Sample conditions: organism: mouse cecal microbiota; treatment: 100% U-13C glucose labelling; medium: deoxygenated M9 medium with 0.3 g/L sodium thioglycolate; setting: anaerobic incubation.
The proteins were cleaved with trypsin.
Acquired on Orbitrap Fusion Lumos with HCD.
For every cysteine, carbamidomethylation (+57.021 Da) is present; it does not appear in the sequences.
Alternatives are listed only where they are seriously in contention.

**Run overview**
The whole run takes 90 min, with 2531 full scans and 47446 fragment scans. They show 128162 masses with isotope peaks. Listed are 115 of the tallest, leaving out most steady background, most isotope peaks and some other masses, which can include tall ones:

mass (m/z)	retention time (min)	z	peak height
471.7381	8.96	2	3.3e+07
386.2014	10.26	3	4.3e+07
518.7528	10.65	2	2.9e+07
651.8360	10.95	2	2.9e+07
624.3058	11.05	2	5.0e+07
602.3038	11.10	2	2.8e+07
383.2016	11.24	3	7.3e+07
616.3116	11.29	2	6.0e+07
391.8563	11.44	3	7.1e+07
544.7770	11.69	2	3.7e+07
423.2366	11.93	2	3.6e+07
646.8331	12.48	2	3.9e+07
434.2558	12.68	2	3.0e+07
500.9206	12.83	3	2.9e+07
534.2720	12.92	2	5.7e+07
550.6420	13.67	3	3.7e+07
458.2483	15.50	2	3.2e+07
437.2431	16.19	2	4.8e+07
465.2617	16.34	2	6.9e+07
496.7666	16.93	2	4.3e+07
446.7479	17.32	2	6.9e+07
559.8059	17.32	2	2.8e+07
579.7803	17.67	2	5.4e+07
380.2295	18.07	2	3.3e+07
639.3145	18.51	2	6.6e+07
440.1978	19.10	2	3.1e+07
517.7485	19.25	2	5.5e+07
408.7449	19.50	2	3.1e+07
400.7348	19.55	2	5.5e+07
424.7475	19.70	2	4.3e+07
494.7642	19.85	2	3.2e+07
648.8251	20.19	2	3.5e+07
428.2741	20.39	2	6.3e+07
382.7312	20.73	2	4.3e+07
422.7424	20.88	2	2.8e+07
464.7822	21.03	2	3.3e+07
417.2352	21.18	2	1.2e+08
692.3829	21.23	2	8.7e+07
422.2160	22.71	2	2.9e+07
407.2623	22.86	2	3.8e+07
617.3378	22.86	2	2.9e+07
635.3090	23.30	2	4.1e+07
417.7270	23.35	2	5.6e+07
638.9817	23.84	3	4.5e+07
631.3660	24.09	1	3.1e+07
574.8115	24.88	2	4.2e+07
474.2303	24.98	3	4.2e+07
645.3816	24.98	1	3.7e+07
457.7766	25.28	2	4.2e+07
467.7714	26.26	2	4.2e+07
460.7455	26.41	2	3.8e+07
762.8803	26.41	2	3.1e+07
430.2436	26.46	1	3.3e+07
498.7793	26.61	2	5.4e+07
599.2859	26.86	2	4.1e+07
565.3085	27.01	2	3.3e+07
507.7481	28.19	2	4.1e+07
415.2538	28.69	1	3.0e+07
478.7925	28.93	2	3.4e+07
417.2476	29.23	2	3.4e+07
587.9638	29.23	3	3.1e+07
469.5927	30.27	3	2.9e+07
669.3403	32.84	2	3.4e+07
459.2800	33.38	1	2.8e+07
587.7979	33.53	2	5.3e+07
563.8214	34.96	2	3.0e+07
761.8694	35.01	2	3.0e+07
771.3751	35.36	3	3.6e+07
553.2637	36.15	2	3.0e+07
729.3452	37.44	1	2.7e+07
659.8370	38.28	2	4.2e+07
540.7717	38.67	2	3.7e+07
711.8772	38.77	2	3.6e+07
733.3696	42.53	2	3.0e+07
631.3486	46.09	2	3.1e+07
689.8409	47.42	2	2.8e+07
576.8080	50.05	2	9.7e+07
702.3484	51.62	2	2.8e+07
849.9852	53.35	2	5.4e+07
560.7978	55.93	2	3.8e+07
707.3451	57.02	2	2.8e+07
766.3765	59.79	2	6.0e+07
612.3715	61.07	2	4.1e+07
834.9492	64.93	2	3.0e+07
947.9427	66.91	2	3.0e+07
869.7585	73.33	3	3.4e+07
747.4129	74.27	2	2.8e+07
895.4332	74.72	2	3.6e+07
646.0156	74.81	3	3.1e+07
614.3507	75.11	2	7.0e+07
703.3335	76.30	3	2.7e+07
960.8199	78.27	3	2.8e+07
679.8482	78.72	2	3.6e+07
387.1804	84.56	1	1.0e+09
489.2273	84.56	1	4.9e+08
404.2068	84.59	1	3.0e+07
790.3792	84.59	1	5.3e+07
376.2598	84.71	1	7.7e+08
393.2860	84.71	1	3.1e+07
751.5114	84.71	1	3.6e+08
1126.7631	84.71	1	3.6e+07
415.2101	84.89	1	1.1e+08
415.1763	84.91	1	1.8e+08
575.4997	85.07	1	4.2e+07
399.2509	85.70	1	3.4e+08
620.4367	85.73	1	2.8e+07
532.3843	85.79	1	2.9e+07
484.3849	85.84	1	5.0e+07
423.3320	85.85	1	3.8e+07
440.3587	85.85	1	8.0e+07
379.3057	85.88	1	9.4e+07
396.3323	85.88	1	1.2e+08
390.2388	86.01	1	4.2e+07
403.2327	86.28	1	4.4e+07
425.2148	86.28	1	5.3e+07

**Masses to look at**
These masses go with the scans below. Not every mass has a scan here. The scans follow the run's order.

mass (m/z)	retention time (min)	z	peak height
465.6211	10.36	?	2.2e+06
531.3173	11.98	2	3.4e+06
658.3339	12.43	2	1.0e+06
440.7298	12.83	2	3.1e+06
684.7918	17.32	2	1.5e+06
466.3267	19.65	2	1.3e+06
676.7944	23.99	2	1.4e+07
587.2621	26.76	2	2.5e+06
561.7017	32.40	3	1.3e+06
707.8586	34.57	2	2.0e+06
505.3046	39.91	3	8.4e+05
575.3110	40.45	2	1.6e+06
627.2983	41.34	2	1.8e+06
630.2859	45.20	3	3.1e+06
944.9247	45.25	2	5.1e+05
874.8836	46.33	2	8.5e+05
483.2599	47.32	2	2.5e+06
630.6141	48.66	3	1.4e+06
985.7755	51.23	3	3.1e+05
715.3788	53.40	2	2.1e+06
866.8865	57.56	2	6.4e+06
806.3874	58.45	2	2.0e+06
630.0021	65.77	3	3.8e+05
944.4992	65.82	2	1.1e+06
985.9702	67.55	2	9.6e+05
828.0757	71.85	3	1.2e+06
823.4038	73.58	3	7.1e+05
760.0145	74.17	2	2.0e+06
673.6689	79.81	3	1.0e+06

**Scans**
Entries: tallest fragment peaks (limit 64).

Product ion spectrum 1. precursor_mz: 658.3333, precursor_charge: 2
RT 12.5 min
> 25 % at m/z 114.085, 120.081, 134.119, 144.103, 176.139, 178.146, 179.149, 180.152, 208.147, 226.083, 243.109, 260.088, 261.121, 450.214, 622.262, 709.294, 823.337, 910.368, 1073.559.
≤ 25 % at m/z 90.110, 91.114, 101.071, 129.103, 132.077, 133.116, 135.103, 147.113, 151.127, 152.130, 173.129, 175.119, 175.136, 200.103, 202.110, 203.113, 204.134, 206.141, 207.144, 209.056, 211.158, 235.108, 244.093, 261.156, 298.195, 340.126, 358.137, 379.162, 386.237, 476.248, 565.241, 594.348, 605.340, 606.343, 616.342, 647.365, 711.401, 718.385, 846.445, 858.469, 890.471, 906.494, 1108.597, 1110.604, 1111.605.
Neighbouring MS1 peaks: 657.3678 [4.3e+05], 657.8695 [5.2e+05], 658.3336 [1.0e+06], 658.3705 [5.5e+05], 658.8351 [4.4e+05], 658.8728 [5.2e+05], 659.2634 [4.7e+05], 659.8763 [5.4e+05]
Ion assignments: 101.07 immonium Q, 129.10 y1-H2O, 147.11 y1, 226.08 b2-NH3, 243.11 b2, 261.16 y2, 616.34 y5, 858.47 y7, 1073.56 y9
Peptide call: NQSQEINQLNK
Estimated probability: 90%
Runners-up: none

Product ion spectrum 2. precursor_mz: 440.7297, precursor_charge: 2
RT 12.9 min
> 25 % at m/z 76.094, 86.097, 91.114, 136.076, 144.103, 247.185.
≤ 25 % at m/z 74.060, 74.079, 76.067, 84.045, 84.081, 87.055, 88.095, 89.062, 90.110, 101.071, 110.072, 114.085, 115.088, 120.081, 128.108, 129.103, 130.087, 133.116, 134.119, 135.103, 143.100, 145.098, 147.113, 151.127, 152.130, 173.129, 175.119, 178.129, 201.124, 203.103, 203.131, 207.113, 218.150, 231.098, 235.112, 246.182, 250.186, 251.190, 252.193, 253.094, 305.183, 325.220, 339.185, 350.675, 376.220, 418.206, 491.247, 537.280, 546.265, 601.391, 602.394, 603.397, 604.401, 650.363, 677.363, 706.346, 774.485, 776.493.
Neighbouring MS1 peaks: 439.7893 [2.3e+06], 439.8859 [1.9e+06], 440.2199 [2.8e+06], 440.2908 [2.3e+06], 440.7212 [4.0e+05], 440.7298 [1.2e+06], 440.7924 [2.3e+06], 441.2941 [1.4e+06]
Ion assignments: nothing assigned
Peptide call: none found

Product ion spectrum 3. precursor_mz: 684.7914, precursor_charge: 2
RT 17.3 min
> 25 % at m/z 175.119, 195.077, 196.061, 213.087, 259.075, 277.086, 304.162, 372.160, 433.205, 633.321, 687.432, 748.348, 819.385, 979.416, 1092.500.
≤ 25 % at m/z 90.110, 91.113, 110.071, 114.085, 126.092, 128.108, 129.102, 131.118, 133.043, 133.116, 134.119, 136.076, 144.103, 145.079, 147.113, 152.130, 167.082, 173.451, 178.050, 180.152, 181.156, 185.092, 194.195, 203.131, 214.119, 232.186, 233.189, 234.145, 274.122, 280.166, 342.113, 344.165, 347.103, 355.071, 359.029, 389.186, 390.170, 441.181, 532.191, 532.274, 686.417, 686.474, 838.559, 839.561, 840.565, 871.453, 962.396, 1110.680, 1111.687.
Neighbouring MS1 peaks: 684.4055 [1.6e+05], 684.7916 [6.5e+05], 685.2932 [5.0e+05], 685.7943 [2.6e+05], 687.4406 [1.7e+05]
Ion assignments: 133.04 immonium C(cam), 175.12 y1, 213.09 b2-CH4SO, 259.08 b2-H2O, 274.12 IC internal, 277.09 b2, 304.16 y2, 347.10 CAD internal, 372.16 b3-H2O, 390.17 b3, 433.21 y3, 532.19 b4-H2O, 532.27 y4, 633.32 y5, 748.35 y6, 819.39 y7, 962.40 y8-NH3, 979.42 y8, 1092.50 y9
Peptide call: EM[+15.9949]ICADTVEER
Estimated probability: 99%
Runners-up: none

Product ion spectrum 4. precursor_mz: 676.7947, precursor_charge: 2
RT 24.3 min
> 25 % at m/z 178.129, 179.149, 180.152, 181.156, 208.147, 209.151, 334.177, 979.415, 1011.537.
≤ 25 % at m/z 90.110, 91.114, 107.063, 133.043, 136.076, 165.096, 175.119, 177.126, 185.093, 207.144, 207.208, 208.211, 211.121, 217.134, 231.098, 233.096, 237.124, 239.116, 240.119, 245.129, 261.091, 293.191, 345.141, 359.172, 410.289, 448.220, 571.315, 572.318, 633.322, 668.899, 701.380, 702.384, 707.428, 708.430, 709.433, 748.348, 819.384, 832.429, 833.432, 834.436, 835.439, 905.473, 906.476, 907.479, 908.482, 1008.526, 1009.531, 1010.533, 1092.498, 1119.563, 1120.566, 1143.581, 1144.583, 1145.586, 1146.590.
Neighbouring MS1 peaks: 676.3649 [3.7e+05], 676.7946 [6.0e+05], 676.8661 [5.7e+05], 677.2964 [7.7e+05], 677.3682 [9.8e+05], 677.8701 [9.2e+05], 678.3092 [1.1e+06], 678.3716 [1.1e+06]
Relative to scan 3, this peptide measures about 15.99 Da lighter. Shared peaks include scan 3's y1, y5, y6, y7, y8 and y9. Moved by the same mass: scan 3's b2 to 261.09.
Ion assignments: 133.04 immonium C(cam), 175.12 y1, 233.10 a2, 261.09 b2, 633.32 y5, 748.35 y6, 819.38 y7, 979.42 y8, 1092.50 y9
Peptide call: EMICADTVEER
Estimated probability: 90%
Runners-up: none

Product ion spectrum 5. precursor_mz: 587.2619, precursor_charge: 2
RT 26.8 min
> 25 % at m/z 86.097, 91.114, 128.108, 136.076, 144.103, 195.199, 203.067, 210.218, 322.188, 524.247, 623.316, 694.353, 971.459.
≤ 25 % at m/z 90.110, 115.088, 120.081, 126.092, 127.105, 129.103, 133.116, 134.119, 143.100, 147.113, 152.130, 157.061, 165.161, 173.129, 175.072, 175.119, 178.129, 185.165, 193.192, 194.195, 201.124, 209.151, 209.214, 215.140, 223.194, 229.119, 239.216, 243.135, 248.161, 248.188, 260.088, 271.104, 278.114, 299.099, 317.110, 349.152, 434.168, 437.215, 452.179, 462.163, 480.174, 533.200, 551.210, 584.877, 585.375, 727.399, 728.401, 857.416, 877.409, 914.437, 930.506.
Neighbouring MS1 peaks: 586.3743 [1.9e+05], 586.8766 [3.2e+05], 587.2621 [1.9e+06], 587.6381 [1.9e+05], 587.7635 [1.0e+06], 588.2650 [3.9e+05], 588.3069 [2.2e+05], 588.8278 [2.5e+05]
Ion assignments: 120.08 immonium F, 136.08 immonium Y, 175.07 a2, 175.12 y1, 203.07 b2, 260.09 b3, 278.11 GGY internal, 299.10 b4-H2O, 317.11 b4, 322.19 y2, 349.15 GGYA internal, 437.22 y3, 452.18 a5, 462.16 b5-H2O, 480.17 b5, 524.25 y4, 533.20 b6-H2O, 551.21 b6, 623.32 y5, 694.35 y6, 857.42 y7, 914.44 y8, 971.46 y9
Peptide call: SDGGYAVSDFR
Estimated probability: 99%
Runners-up: none

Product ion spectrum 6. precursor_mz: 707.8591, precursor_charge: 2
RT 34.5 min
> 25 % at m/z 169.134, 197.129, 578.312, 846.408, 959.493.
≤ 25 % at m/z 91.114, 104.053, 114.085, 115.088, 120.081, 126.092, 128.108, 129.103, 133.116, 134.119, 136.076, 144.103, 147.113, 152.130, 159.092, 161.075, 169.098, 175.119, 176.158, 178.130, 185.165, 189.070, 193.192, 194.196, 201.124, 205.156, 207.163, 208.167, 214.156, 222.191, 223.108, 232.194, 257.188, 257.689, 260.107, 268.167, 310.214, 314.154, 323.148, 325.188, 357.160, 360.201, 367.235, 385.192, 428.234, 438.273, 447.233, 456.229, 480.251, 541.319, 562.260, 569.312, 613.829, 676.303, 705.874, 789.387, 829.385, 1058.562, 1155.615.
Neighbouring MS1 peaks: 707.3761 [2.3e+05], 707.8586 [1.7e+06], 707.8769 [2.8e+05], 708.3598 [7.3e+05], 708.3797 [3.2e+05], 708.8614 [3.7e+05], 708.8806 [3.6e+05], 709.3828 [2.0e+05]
Ion assignments: 104.05 immonium M, 161.08 a2, 169.10 AP internal, 169.13 PV-CO internal, 175.12 y1, 189.07 b2, 197.13 PV internal, 260.11 b3, 268.17 APV internal, 310.21 PVI internal, 325.19 GAPV internal, 357.16 b4, 360.20 y4, 367.24 PVIG internal, 428.23 a5, 447.23 y5, 456.23 b5, 480.25 y10²⁺, 541.32 a6, 562.26 y6, 569.31 b6, 578.31 y12²⁺, 613.83 y13²⁺, 676.30 y7, 789.39 y8, 829.39 y9-NH3, 846.41 y9, 959.49 y10, 1058.56 y11, 1155.62 y12
Peptide call: MGAPVIGLNDSGGAR
Estimated probability: 99%
Runners-up: none

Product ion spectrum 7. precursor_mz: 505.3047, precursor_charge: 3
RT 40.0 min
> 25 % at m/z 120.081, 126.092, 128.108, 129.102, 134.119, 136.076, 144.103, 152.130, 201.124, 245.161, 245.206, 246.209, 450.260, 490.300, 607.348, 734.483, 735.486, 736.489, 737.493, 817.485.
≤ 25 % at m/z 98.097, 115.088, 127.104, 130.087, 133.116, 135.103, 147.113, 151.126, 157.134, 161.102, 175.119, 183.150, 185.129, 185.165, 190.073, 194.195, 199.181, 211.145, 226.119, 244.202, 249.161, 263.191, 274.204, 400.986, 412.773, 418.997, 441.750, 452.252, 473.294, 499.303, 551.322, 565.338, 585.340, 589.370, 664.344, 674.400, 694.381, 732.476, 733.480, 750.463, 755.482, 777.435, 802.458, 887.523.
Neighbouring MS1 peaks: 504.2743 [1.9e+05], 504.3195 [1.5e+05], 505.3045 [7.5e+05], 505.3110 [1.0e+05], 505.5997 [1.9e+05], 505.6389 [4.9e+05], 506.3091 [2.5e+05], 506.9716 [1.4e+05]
Ion assignments: 129.10 y1-H2O, 130.09 y1-NH3, 136.08 immonium Y, 147.11 y1, 452.25 b4-H2O, 473.29 y8²⁺, 499.30 parent-H2O³⁺, 551.32 b5-H2O, 607.35 y5, 817.49 y7
Peptide call: QEIVVKPIPSYIK
Estimated probability: 75%
Runners-up: none

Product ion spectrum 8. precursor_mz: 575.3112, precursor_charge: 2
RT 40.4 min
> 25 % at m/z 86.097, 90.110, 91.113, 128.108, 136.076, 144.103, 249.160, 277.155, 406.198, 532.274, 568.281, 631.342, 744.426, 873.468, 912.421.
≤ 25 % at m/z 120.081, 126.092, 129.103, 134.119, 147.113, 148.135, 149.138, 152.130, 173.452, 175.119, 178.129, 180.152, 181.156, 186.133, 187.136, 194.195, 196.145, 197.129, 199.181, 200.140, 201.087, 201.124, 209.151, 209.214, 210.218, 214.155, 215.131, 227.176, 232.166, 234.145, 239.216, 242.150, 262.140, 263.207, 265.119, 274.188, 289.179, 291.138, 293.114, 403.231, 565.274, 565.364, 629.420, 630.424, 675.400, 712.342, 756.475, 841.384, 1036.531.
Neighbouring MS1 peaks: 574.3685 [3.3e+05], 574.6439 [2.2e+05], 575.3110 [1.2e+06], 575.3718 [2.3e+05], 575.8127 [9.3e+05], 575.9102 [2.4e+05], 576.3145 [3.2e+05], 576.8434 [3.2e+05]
Ion assignments: 86.10 immonium L/I, 136.08 immonium Y, 175.12 y1, 249.16 a2, 265.12 YE-CO internal, 274.19 y2, 277.16 b2, 293.11 YE internal, 403.23 y3, 406.20 b3, 532.27 y4, 631.34 y5, 744.43 y6, 873.47 y7, 1036.53 y8
Peptide call: IYEIVEEVR
Estimated probability: 99%
Runners-up: none

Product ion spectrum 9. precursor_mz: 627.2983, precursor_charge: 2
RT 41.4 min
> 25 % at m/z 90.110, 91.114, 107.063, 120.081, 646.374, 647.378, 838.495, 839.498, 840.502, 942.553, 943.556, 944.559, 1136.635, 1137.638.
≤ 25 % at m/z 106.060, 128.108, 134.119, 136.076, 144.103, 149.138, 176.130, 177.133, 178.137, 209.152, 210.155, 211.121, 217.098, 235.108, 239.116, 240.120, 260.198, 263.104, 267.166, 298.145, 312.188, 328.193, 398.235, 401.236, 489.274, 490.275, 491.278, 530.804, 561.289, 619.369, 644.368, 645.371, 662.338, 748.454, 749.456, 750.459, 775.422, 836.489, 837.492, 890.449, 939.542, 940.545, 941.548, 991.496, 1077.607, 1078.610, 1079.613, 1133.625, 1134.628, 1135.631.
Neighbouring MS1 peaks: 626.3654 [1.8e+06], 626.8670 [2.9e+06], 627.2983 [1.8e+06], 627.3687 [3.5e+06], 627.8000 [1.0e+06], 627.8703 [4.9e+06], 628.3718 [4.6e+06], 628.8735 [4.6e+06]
Ion assignments: 120.08 immonium F, 235.11 a2, 260.20 y2, 263.10 b2, 561.29 y5, 662.34 y6, 775.42 y7, 890.45 y8, 991.50 y9
Peptide call: FDTDLTADDLK
Estimated probability: 90%
Runners-up: none

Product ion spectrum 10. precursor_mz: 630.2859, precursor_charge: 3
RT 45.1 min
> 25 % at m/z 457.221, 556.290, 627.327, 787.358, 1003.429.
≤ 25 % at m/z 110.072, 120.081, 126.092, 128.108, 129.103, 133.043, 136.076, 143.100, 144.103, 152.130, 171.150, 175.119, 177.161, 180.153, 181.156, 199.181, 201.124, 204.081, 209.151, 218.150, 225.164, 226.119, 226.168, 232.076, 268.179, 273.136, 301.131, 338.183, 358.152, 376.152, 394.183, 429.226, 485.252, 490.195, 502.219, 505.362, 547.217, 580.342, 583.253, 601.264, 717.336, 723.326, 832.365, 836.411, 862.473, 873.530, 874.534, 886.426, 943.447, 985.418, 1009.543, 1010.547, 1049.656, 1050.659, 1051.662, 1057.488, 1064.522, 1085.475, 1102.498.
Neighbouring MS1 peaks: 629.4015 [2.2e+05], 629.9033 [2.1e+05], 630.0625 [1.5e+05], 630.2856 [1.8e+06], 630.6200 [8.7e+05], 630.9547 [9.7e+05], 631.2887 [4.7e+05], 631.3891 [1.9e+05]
Ion assignments: 110.07 immonium H, 120.08 immonium F, 133.04 immonium C(cam), 136.08 immonium Y, 175.12 y1, 204.08 CA-CO internal, 232.08 CA internal, 273.14 a2, 301.13 b2, 338.18 y2, 358.15 b3, 376.15 PYD internal, 394.18 y6²⁺, 429.23 a4, 457.22 b4, 485.25 y3, 490.20 PYDN internal, 502.22 b9²⁺, 547.22 PYDNG internal, 556.29 y4, 627.33 y5, 717.34 b6, 787.36 y6, 832.37 b7, 886.43 y7, 943.45 y8, 985.42 b9-H2O, 1003.43 b9, 1057.49 y9, 1085.48 b10-NH3, 1102.50 b10
Peptide call: HYGVPYDNGVCAAFYR
Estimated probability: 99%
Runners-up: none

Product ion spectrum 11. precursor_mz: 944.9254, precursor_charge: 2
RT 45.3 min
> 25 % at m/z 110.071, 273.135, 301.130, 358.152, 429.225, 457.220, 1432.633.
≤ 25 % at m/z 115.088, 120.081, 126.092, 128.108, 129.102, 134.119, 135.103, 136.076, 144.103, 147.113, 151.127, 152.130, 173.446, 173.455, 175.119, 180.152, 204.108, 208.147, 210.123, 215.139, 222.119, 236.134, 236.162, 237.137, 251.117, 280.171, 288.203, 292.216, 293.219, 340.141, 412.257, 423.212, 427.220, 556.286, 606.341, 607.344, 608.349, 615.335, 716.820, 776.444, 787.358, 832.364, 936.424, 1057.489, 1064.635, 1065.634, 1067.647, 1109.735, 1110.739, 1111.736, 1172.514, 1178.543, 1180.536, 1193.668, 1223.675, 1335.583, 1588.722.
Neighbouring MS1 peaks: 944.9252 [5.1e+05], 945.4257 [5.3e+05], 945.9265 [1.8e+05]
The same neutral mass as scan 10, in a different charge state and at about the same time. The peaks in common include scan 10's b2, b3, b4, b7, y1, y4, y6 and y9.
Ion assignments: 110.07 immonium H, 120.08 immonium F, 136.08 immonium Y, 175.12 y1, 273.14 a2, 301.13 b2, 340.14 b3-H2O, 358.15 b3, 429.23 a4, 457.22 b4, 556.29 y4, 716.82 y12²⁺, 787.36 y6, 832.36 b7, 1057.49 y9, 1172.51 y10, 1335.58 y11, 1432.63 y12, 1588.72 y14
Peptide call: HYGVPYDNGVCAAFYR
Estimated probability: 99%
Runners-up: none

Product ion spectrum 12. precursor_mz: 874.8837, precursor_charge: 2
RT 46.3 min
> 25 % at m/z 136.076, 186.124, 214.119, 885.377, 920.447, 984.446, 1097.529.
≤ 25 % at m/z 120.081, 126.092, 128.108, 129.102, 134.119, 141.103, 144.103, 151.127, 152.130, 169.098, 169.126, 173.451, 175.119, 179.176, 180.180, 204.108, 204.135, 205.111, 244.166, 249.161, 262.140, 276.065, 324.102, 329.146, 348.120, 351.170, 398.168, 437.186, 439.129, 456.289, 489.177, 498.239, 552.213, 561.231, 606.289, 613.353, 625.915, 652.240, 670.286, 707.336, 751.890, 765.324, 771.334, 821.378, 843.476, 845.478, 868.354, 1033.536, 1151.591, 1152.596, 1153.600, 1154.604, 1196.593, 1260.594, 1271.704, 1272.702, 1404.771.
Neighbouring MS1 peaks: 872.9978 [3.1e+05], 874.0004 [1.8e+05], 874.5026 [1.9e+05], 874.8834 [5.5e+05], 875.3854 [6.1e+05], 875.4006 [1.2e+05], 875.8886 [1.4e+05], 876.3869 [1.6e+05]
Ion assignments: 120.08 immonium F, 129.10 y1-H2O, 136.08 immonium Y, 186.12 a2, 204.14 y2, 214.12 b2, 276.07 DC internal, 324.10 CY internal, 329.15 b3, 351.17 y3, 437.19 CYI internal, 439.13 DCY internal, 489.18 b4, 498.24 y4, 552.21 DCYI internal, 606.29 y6-CH4SO, 652.24 b5, 670.29 y6, 707.34 y7-CH4SO, 765.32 b6, 771.33 y7, 821.38 y8-CH4SO, 868.35 y8-NH3, 885.38 y8, 920.45 y9-CH4SO, 984.45 y9, 1033.54 y10-CH4SO, 1097.53 y10, 1196.59 y11-CH4SO, 1260.59 y11
Peptide call: NVDCYIVNTGDFM[+15.9949]GK
Estimated probability: 99%
Runners-up: none

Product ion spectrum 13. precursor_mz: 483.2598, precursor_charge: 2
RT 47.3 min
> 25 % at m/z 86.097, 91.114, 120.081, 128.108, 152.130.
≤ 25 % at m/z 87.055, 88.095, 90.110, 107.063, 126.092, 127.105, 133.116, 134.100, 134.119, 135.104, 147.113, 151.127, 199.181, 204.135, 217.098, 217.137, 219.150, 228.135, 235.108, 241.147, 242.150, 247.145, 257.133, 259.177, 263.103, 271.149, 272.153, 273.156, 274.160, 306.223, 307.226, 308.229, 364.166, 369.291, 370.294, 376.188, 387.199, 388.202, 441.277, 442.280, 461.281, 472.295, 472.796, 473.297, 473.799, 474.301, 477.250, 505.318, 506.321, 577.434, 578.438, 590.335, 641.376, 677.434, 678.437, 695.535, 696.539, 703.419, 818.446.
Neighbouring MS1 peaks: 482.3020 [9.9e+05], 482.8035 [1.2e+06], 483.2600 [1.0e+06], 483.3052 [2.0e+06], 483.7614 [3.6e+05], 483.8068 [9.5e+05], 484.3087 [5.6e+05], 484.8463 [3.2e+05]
Ion assignments: 86.10 immonium L/I, 120.08 immonium F, 147.11 y1, 204.14 y2, 235.11 a2, 263.10 b2, 364.17 y3, 376.19 b3, 477.25 y4, 590.34 y5, 703.42 y6, 818.45 y7
Peptide call: FDLILCGK
Estimated probability: 99%
Runners-up: none

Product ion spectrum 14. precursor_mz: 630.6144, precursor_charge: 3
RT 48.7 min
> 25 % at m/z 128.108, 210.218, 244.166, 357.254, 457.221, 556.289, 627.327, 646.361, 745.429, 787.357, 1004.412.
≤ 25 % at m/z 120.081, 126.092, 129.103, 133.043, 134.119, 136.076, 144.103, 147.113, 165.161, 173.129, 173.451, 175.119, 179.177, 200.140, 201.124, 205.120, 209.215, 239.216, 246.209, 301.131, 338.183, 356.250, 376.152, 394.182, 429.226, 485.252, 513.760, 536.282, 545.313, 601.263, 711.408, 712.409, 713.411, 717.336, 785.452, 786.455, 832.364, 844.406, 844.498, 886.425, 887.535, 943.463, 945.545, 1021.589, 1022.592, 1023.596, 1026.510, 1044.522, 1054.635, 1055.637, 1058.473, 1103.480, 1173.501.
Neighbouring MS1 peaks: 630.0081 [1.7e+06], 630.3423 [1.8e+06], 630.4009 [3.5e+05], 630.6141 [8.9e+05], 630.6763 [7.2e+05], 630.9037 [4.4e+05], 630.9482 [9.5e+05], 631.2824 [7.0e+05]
Compared with scan 11, the neutral mass is about 0.99 Da heavier. Shared peaks include scan 11's b2, b4, b7, y1, y4 and y6. Shifted by that mass: that scan's y9 to 1058.47, y10 to 1173.50.
Ion assignments: 120.08 immonium F, 133.04 immonium C(cam), 136.08 immonium Y, 175.12 y1, 301.13 b2, 338.18 y2, 376.15 PYD internal, 394.18 y6²⁺, 429.23 a4, 457.22 b4, 485.25 y3, 556.29 y4, 627.33 y5, 717.34 b6, 787.36 y6, 832.36 b7, 886.43 y7, 1004.41 b9, 1058.47 y9, 1103.48 b10, 1173.50 y10
Peptide call: HYGVPYDN[+0.9840]GVCAAFYR
Estimated probability: 99%
Runners-up: none

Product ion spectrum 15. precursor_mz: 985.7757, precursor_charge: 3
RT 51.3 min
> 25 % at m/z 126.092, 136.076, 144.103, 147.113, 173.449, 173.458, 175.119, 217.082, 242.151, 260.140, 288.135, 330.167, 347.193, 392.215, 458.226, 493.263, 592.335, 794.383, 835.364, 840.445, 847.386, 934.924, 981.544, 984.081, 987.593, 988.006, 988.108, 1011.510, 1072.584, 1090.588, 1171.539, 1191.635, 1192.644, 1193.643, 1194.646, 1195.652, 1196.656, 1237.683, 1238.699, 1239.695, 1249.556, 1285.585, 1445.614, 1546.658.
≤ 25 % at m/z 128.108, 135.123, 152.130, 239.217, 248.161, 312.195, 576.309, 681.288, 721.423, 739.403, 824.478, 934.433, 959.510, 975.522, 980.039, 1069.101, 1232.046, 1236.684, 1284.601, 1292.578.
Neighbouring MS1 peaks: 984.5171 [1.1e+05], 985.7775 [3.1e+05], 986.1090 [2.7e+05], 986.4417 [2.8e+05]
Ion assignments: 136.08 immonium Y, 147.11 y1, 217.08 b2, 248.16 y2, 330.17 b3, 392.22 y4, 458.23 b4, 493.26 y5, 592.34 y6, 681.29 PEYYQ internal, 739.40 y7, 840.45 y8, 847.39 b7, 1011.51 y10, 1171.54 y11, 1249.56 y22²⁺, 1285.59 y12, 1292.58 b11-H2O, 1445.61 y13, 1546.66 y14
Peptide call: TDIQPEYYQATVTCNCGNTFVTGSTK
Estimated probability: 99%
Runners-up: none

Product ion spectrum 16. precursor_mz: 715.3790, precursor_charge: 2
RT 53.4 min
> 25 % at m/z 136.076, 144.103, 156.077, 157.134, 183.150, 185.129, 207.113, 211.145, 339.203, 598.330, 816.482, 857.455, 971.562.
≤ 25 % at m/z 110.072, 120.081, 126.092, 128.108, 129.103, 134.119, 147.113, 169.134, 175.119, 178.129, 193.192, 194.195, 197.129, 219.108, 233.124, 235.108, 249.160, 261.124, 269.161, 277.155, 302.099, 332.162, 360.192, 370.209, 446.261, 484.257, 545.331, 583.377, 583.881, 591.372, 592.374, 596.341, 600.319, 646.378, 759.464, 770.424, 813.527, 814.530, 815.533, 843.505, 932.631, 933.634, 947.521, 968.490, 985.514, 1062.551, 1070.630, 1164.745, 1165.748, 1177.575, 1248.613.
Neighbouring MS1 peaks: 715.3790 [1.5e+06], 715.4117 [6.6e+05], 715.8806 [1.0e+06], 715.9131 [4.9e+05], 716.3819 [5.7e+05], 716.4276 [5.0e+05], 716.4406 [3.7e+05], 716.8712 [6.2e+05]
Ion assignments: 110.07 immonium H, 136.08 immonium Y, 156.08 y1, 207.11 a2, 235.11 b2, 269.16 y2, 332.16 b3, 339.20 PIQ internal, 370.21 y3, 484.26 y9-H2O²⁺, 596.34 PIQSGI internal, 598.33 y11²⁺, 600.32 y5, 770.42 y7, 857.46 y8, 968.49 y9-NH3, 985.51 y9
Peptide call: YAPIQSGIMVTIH
Estimated probability: 99%
Runners-up: none

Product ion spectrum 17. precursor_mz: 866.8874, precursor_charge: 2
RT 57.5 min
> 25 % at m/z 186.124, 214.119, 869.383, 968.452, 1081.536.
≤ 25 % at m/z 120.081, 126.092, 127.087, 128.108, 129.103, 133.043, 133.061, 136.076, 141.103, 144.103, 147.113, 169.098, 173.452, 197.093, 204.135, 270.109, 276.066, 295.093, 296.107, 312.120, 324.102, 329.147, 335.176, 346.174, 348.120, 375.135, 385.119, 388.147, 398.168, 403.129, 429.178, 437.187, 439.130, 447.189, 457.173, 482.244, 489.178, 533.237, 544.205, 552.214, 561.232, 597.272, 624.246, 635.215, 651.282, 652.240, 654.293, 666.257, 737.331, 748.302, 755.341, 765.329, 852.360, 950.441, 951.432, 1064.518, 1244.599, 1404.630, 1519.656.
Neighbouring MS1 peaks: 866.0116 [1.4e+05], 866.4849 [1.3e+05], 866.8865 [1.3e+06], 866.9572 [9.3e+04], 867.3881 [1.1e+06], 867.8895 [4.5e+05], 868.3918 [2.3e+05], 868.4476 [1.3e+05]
Relative to scan 12, this peptide measures about 15.99 Da lighter. Recurring here: scan 12's b2, b3, b4, b5, b6 and y2. Shifted by that mass: scan 12's y3 to 335.18, y4 to 482.24, y6 to 654.29, y7 to 755.34, y8 to 869.38.
Ion assignments: 120.08 immonium F, 129.10 y1-H2O, 133.04 immonium C(cam), 136.08 immonium Y, 147.11 y1, 186.12 a2, 197.09 b2-NH3, 204.14 y2, 214.12 b2, 276.07 DC internal, 296.11 CY-CO internal, 312.12 b3-NH3, 324.10 CY internal, 329.15 b3, 335.18 y3, 375.14 VDC internal, 388.15 NTGD internal, 437.19 CYI internal, 439.13 DCY internal, 482.24 y4, 489.18 b4, 552.21 DCYI internal, 597.27 y5, 624.25 a5, 635.22 b5-NH3, 652.24 b5, 654.29 y6, 737.33 y7-H2O, 748.30 b6-NH3, 755.34 y7, 765.33 b6, 852.36 y8-NH3, 869.38 y8, 950.44 y9-H2O, 951.43 y9-NH3, 968.45 y9, 1064.52 y10-NH3, 1081.54 y10, 1244.60 y11, 1404.63 y12, 1519.66 y13
Peptide call: NVDCYIVNTGDFMGK
Estimated probability: 99%
Runners-up: none

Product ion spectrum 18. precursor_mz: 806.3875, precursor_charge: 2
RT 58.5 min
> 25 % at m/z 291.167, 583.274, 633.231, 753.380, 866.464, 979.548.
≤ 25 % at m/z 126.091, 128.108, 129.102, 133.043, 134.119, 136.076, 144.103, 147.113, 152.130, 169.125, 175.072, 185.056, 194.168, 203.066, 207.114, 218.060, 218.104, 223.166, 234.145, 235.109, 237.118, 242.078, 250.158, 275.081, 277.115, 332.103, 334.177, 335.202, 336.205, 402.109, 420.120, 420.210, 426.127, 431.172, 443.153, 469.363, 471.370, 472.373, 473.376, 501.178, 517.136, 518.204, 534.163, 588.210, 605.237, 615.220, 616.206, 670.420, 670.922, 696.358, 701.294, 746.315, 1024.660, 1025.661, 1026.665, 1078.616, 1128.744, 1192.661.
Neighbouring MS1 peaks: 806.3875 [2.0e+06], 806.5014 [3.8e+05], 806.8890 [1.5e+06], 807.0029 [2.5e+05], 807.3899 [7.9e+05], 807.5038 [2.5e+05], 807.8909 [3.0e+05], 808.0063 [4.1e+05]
Ion assignments: 129.10 y1-H2O, 133.04 immonium C(cam), 136.08 immonium Y, 147.11 y1, 175.07 a2, 185.06 b2-H2O, 203.07 b2, 218.06 GC internal, 234.15 y2, 242.08 b3-H2O, 275.08 CN internal, 291.17 y3, 332.10 GCN internal, 334.18 GLY internal, 402.11 b4-H2O, 420.12 b4, 420.21 y4, 431.17 GCNV internal, 517.14 b5-NH3, 534.16 b5, 583.27 y5, 605.24 a6, 615.22 b6-H2O, 616.21 b6-NH3, 633.23 b6, 696.36 y6, 746.32 b7, 753.38 y7, 866.46 y8, 979.55 y9, 1078.62 y10, 1192.66 y11
Peptide call: DSGCNVIIGLYEGSK
Estimated probability: 99%
Runners-up: none

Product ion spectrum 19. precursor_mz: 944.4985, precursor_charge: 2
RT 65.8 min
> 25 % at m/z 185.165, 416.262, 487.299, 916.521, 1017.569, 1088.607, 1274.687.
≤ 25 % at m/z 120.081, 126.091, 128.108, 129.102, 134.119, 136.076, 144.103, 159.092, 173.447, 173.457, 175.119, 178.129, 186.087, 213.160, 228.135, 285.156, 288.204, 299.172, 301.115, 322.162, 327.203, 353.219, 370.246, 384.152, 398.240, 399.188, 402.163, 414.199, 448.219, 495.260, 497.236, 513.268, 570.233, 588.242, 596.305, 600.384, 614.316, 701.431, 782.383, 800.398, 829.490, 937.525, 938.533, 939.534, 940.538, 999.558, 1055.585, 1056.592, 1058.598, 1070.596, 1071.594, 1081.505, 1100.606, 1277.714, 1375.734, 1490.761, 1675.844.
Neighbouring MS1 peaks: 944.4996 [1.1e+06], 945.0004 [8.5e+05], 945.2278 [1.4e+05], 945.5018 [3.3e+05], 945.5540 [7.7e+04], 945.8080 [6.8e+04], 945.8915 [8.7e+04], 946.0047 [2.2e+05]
Ion assignments: 159.09 immonium W, 175.12 y1, 185.17 a2, 186.09 GGA internal, 213.16 b2, 228.14 LGG internal, 288.20 y2, 299.17 LGGA internal, 301.12 GGAD internal, 327.20 b4, 370.25 a5, 398.24 b5, 416.26 y4, 487.30 y5, 495.26 b6-H2O, 513.27 b6, 596.31 b7-H2O, 600.38 y6, 614.32 b7, 701.43 y7, 782.38 b8-H2O, 800.40 b8, 829.49 y8, 916.52 y9, 999.56 y10-H2O, 1017.57 y10, 1070.60 y11-H2O, 1071.59 y11-H2O 13C, 1088.61 y11, 1274.69 y12, 1375.73 y13, 1490.76 y14, 1675.84 y17
Peptide call: VLGGADTWATSQTLAGAIR
Estimated probability: 99%
Runners-up: none

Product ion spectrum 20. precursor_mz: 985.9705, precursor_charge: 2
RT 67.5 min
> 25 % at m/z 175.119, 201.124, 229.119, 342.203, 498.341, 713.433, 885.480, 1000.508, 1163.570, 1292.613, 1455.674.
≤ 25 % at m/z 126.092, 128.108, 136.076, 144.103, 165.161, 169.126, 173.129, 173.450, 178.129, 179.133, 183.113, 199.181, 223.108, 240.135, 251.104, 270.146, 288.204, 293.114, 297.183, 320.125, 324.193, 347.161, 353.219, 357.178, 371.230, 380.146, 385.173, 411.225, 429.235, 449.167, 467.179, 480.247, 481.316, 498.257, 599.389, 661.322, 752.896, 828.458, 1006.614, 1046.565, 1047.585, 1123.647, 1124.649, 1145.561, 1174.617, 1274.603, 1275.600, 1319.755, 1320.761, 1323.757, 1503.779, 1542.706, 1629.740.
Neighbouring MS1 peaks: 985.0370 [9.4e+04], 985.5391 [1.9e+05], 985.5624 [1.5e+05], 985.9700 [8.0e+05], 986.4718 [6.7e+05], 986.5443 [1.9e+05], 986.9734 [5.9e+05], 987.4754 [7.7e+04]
Ion assignments: 136.08 immonium Y, 175.12 y1, 201.12 a2, 223.11 SY-CO internal, 229.12 b2, 251.10 SY internal, 288.20 y2, 293.11 YE internal, 324.19 b3-H2O, 342.20 b3, 380.15 SYE internal, 411.23 b4-H2O, 429.24 b4, 467.18 SSYE internal, 481.32 y4-NH3, 498.26 b5-H2O, 498.34 y4, 599.39 y5, 661.32 b6-H2O, 713.43 y6, 828.46 y7, 885.48 y8, 1000.51 y9, 1145.56 y10-H2O, 1163.57 y10, 1274.60 y11-H2O, 1275.60 y11-H2O 13C, 1292.61 y11, 1455.67 y12, 1542.71 y13, 1629.74 y14
Peptide call: DLLSSYEYDGDNTPIIR
Estimated probability: 99%
Runners-up: none

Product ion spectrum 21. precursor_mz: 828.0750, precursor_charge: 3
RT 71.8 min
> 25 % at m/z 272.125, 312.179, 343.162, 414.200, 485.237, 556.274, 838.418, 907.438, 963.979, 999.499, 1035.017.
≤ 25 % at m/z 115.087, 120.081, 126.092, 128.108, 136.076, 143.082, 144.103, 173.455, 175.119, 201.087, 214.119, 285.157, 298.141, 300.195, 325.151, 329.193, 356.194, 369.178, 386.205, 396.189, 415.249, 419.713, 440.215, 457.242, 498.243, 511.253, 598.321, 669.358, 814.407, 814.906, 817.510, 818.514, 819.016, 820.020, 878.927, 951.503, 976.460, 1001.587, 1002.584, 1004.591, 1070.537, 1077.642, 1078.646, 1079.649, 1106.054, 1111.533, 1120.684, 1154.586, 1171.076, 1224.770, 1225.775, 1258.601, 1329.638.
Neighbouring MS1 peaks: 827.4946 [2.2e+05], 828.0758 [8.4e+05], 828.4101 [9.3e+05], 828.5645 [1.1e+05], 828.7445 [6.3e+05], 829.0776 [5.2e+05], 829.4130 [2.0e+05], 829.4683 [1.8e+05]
Ion assignments: nothing assigned
Peptide call: unassigned

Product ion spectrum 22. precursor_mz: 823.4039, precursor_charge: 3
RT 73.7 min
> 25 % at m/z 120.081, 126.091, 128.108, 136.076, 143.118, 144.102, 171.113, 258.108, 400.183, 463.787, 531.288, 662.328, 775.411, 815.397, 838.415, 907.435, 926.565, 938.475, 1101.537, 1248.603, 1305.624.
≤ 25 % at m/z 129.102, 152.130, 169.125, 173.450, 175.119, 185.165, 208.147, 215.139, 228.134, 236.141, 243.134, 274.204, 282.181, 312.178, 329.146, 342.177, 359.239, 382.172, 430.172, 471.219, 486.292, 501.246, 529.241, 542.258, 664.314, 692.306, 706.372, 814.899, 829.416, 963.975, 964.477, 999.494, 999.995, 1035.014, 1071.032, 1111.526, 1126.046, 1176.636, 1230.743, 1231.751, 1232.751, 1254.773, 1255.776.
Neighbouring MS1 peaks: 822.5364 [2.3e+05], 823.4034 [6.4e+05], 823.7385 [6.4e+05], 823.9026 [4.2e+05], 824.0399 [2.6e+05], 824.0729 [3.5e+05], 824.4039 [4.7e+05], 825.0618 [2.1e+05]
Ion assignments: 120.08 immonium F, 175.12 y1, 258.11 b3, 312.18 y2, 329.15 b4, 382.17 b5-H2O, 400.18 b5, 471.22 b6, 542.26 b7, 838.42 y8, 907.44 y17²⁺, 963.98 y18²⁺, 964.48 y18²⁺ 13C, 999.49 y19²⁺, 1000.00 y19²⁺ 13C, 1035.01 y20²⁺, 1111.53 y10
Peptide call: AADAAAAIGEGLQAFCIPGSVADHR
Estimated probability: 90%
Runners-up: none

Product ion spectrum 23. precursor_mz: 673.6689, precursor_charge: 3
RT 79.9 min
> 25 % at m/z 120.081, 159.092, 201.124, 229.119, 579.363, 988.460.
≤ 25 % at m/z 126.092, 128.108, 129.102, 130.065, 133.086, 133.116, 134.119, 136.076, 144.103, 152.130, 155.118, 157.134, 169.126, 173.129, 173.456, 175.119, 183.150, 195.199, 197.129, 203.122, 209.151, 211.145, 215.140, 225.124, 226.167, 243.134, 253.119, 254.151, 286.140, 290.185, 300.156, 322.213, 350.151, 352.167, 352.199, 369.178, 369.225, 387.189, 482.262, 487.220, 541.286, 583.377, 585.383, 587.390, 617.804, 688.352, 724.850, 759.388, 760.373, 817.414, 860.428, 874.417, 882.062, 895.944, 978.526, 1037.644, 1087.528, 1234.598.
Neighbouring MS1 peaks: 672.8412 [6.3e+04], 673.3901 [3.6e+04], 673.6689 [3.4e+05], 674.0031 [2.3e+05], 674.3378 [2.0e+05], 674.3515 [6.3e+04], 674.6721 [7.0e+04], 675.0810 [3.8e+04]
Ion assignments: 120.08 immonium F, 175.12 y1, 201.12 a2, 229.12 b2, 286.14 ADV internal, 300.16 b3, 369.18 b4-H2O, 387.19 b4, 482.26 b5-H2O, 541.29 y5, 617.80 y11²⁺, 688.35 y6, 724.85 y13²⁺, 759.39 y7, 760.37 y14²⁺, 860.43 y16²⁺, 874.42 y8, 895.94 y17²⁺, 988.46 y9, 1087.53 y10, 1234.60 y11
Peptide call: DLASIADVFVNDAFGTAHR
Estimated probability: 99%
Runners-up: none

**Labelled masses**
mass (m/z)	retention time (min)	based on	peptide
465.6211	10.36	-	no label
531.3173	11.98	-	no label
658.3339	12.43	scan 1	NQSQEINQLNK
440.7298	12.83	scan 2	no label
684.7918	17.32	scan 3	EM[+15.9949]ICADTVEER
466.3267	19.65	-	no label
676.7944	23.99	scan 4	EMICADTVEER
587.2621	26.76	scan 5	SDGGYAVSDFR
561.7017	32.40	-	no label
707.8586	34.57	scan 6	MGAPVIGLNDSGGAR
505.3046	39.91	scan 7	QEIVVKPIPSYIK (uncertain)
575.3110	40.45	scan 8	IYEIVEEVR
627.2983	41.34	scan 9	FDTDLTADDLK
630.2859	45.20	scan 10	HYGVPYDNGVCAAFYR
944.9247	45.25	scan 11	HYGVPYDNGVCAAFYR
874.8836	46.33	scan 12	NVDCYIVNTGDFM[+15.9949]GK
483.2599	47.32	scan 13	FDLILCGK
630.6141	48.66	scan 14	HYGVPYDN[+0.9840]GVCAAFYR
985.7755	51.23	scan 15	TDIQPEYYQATVTCNCGNTFVTGSTK
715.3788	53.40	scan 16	YAPIQSGIMVTIH
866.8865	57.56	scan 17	NVDCYIVNTGDFMGK
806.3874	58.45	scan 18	DSGCNVIIGLYEGSK
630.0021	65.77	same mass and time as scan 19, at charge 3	VLGGADTWATSQTLAGAIR
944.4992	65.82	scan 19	VLGGADTWATSQTLAGAIR
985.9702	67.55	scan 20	DLLSSYEYDGDNTPIIR
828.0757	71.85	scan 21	no label
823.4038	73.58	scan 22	AADAAAAIGEGLQAFCIPGSVADHR
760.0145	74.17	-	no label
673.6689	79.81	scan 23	DLASIADVFVNDAFGTAHR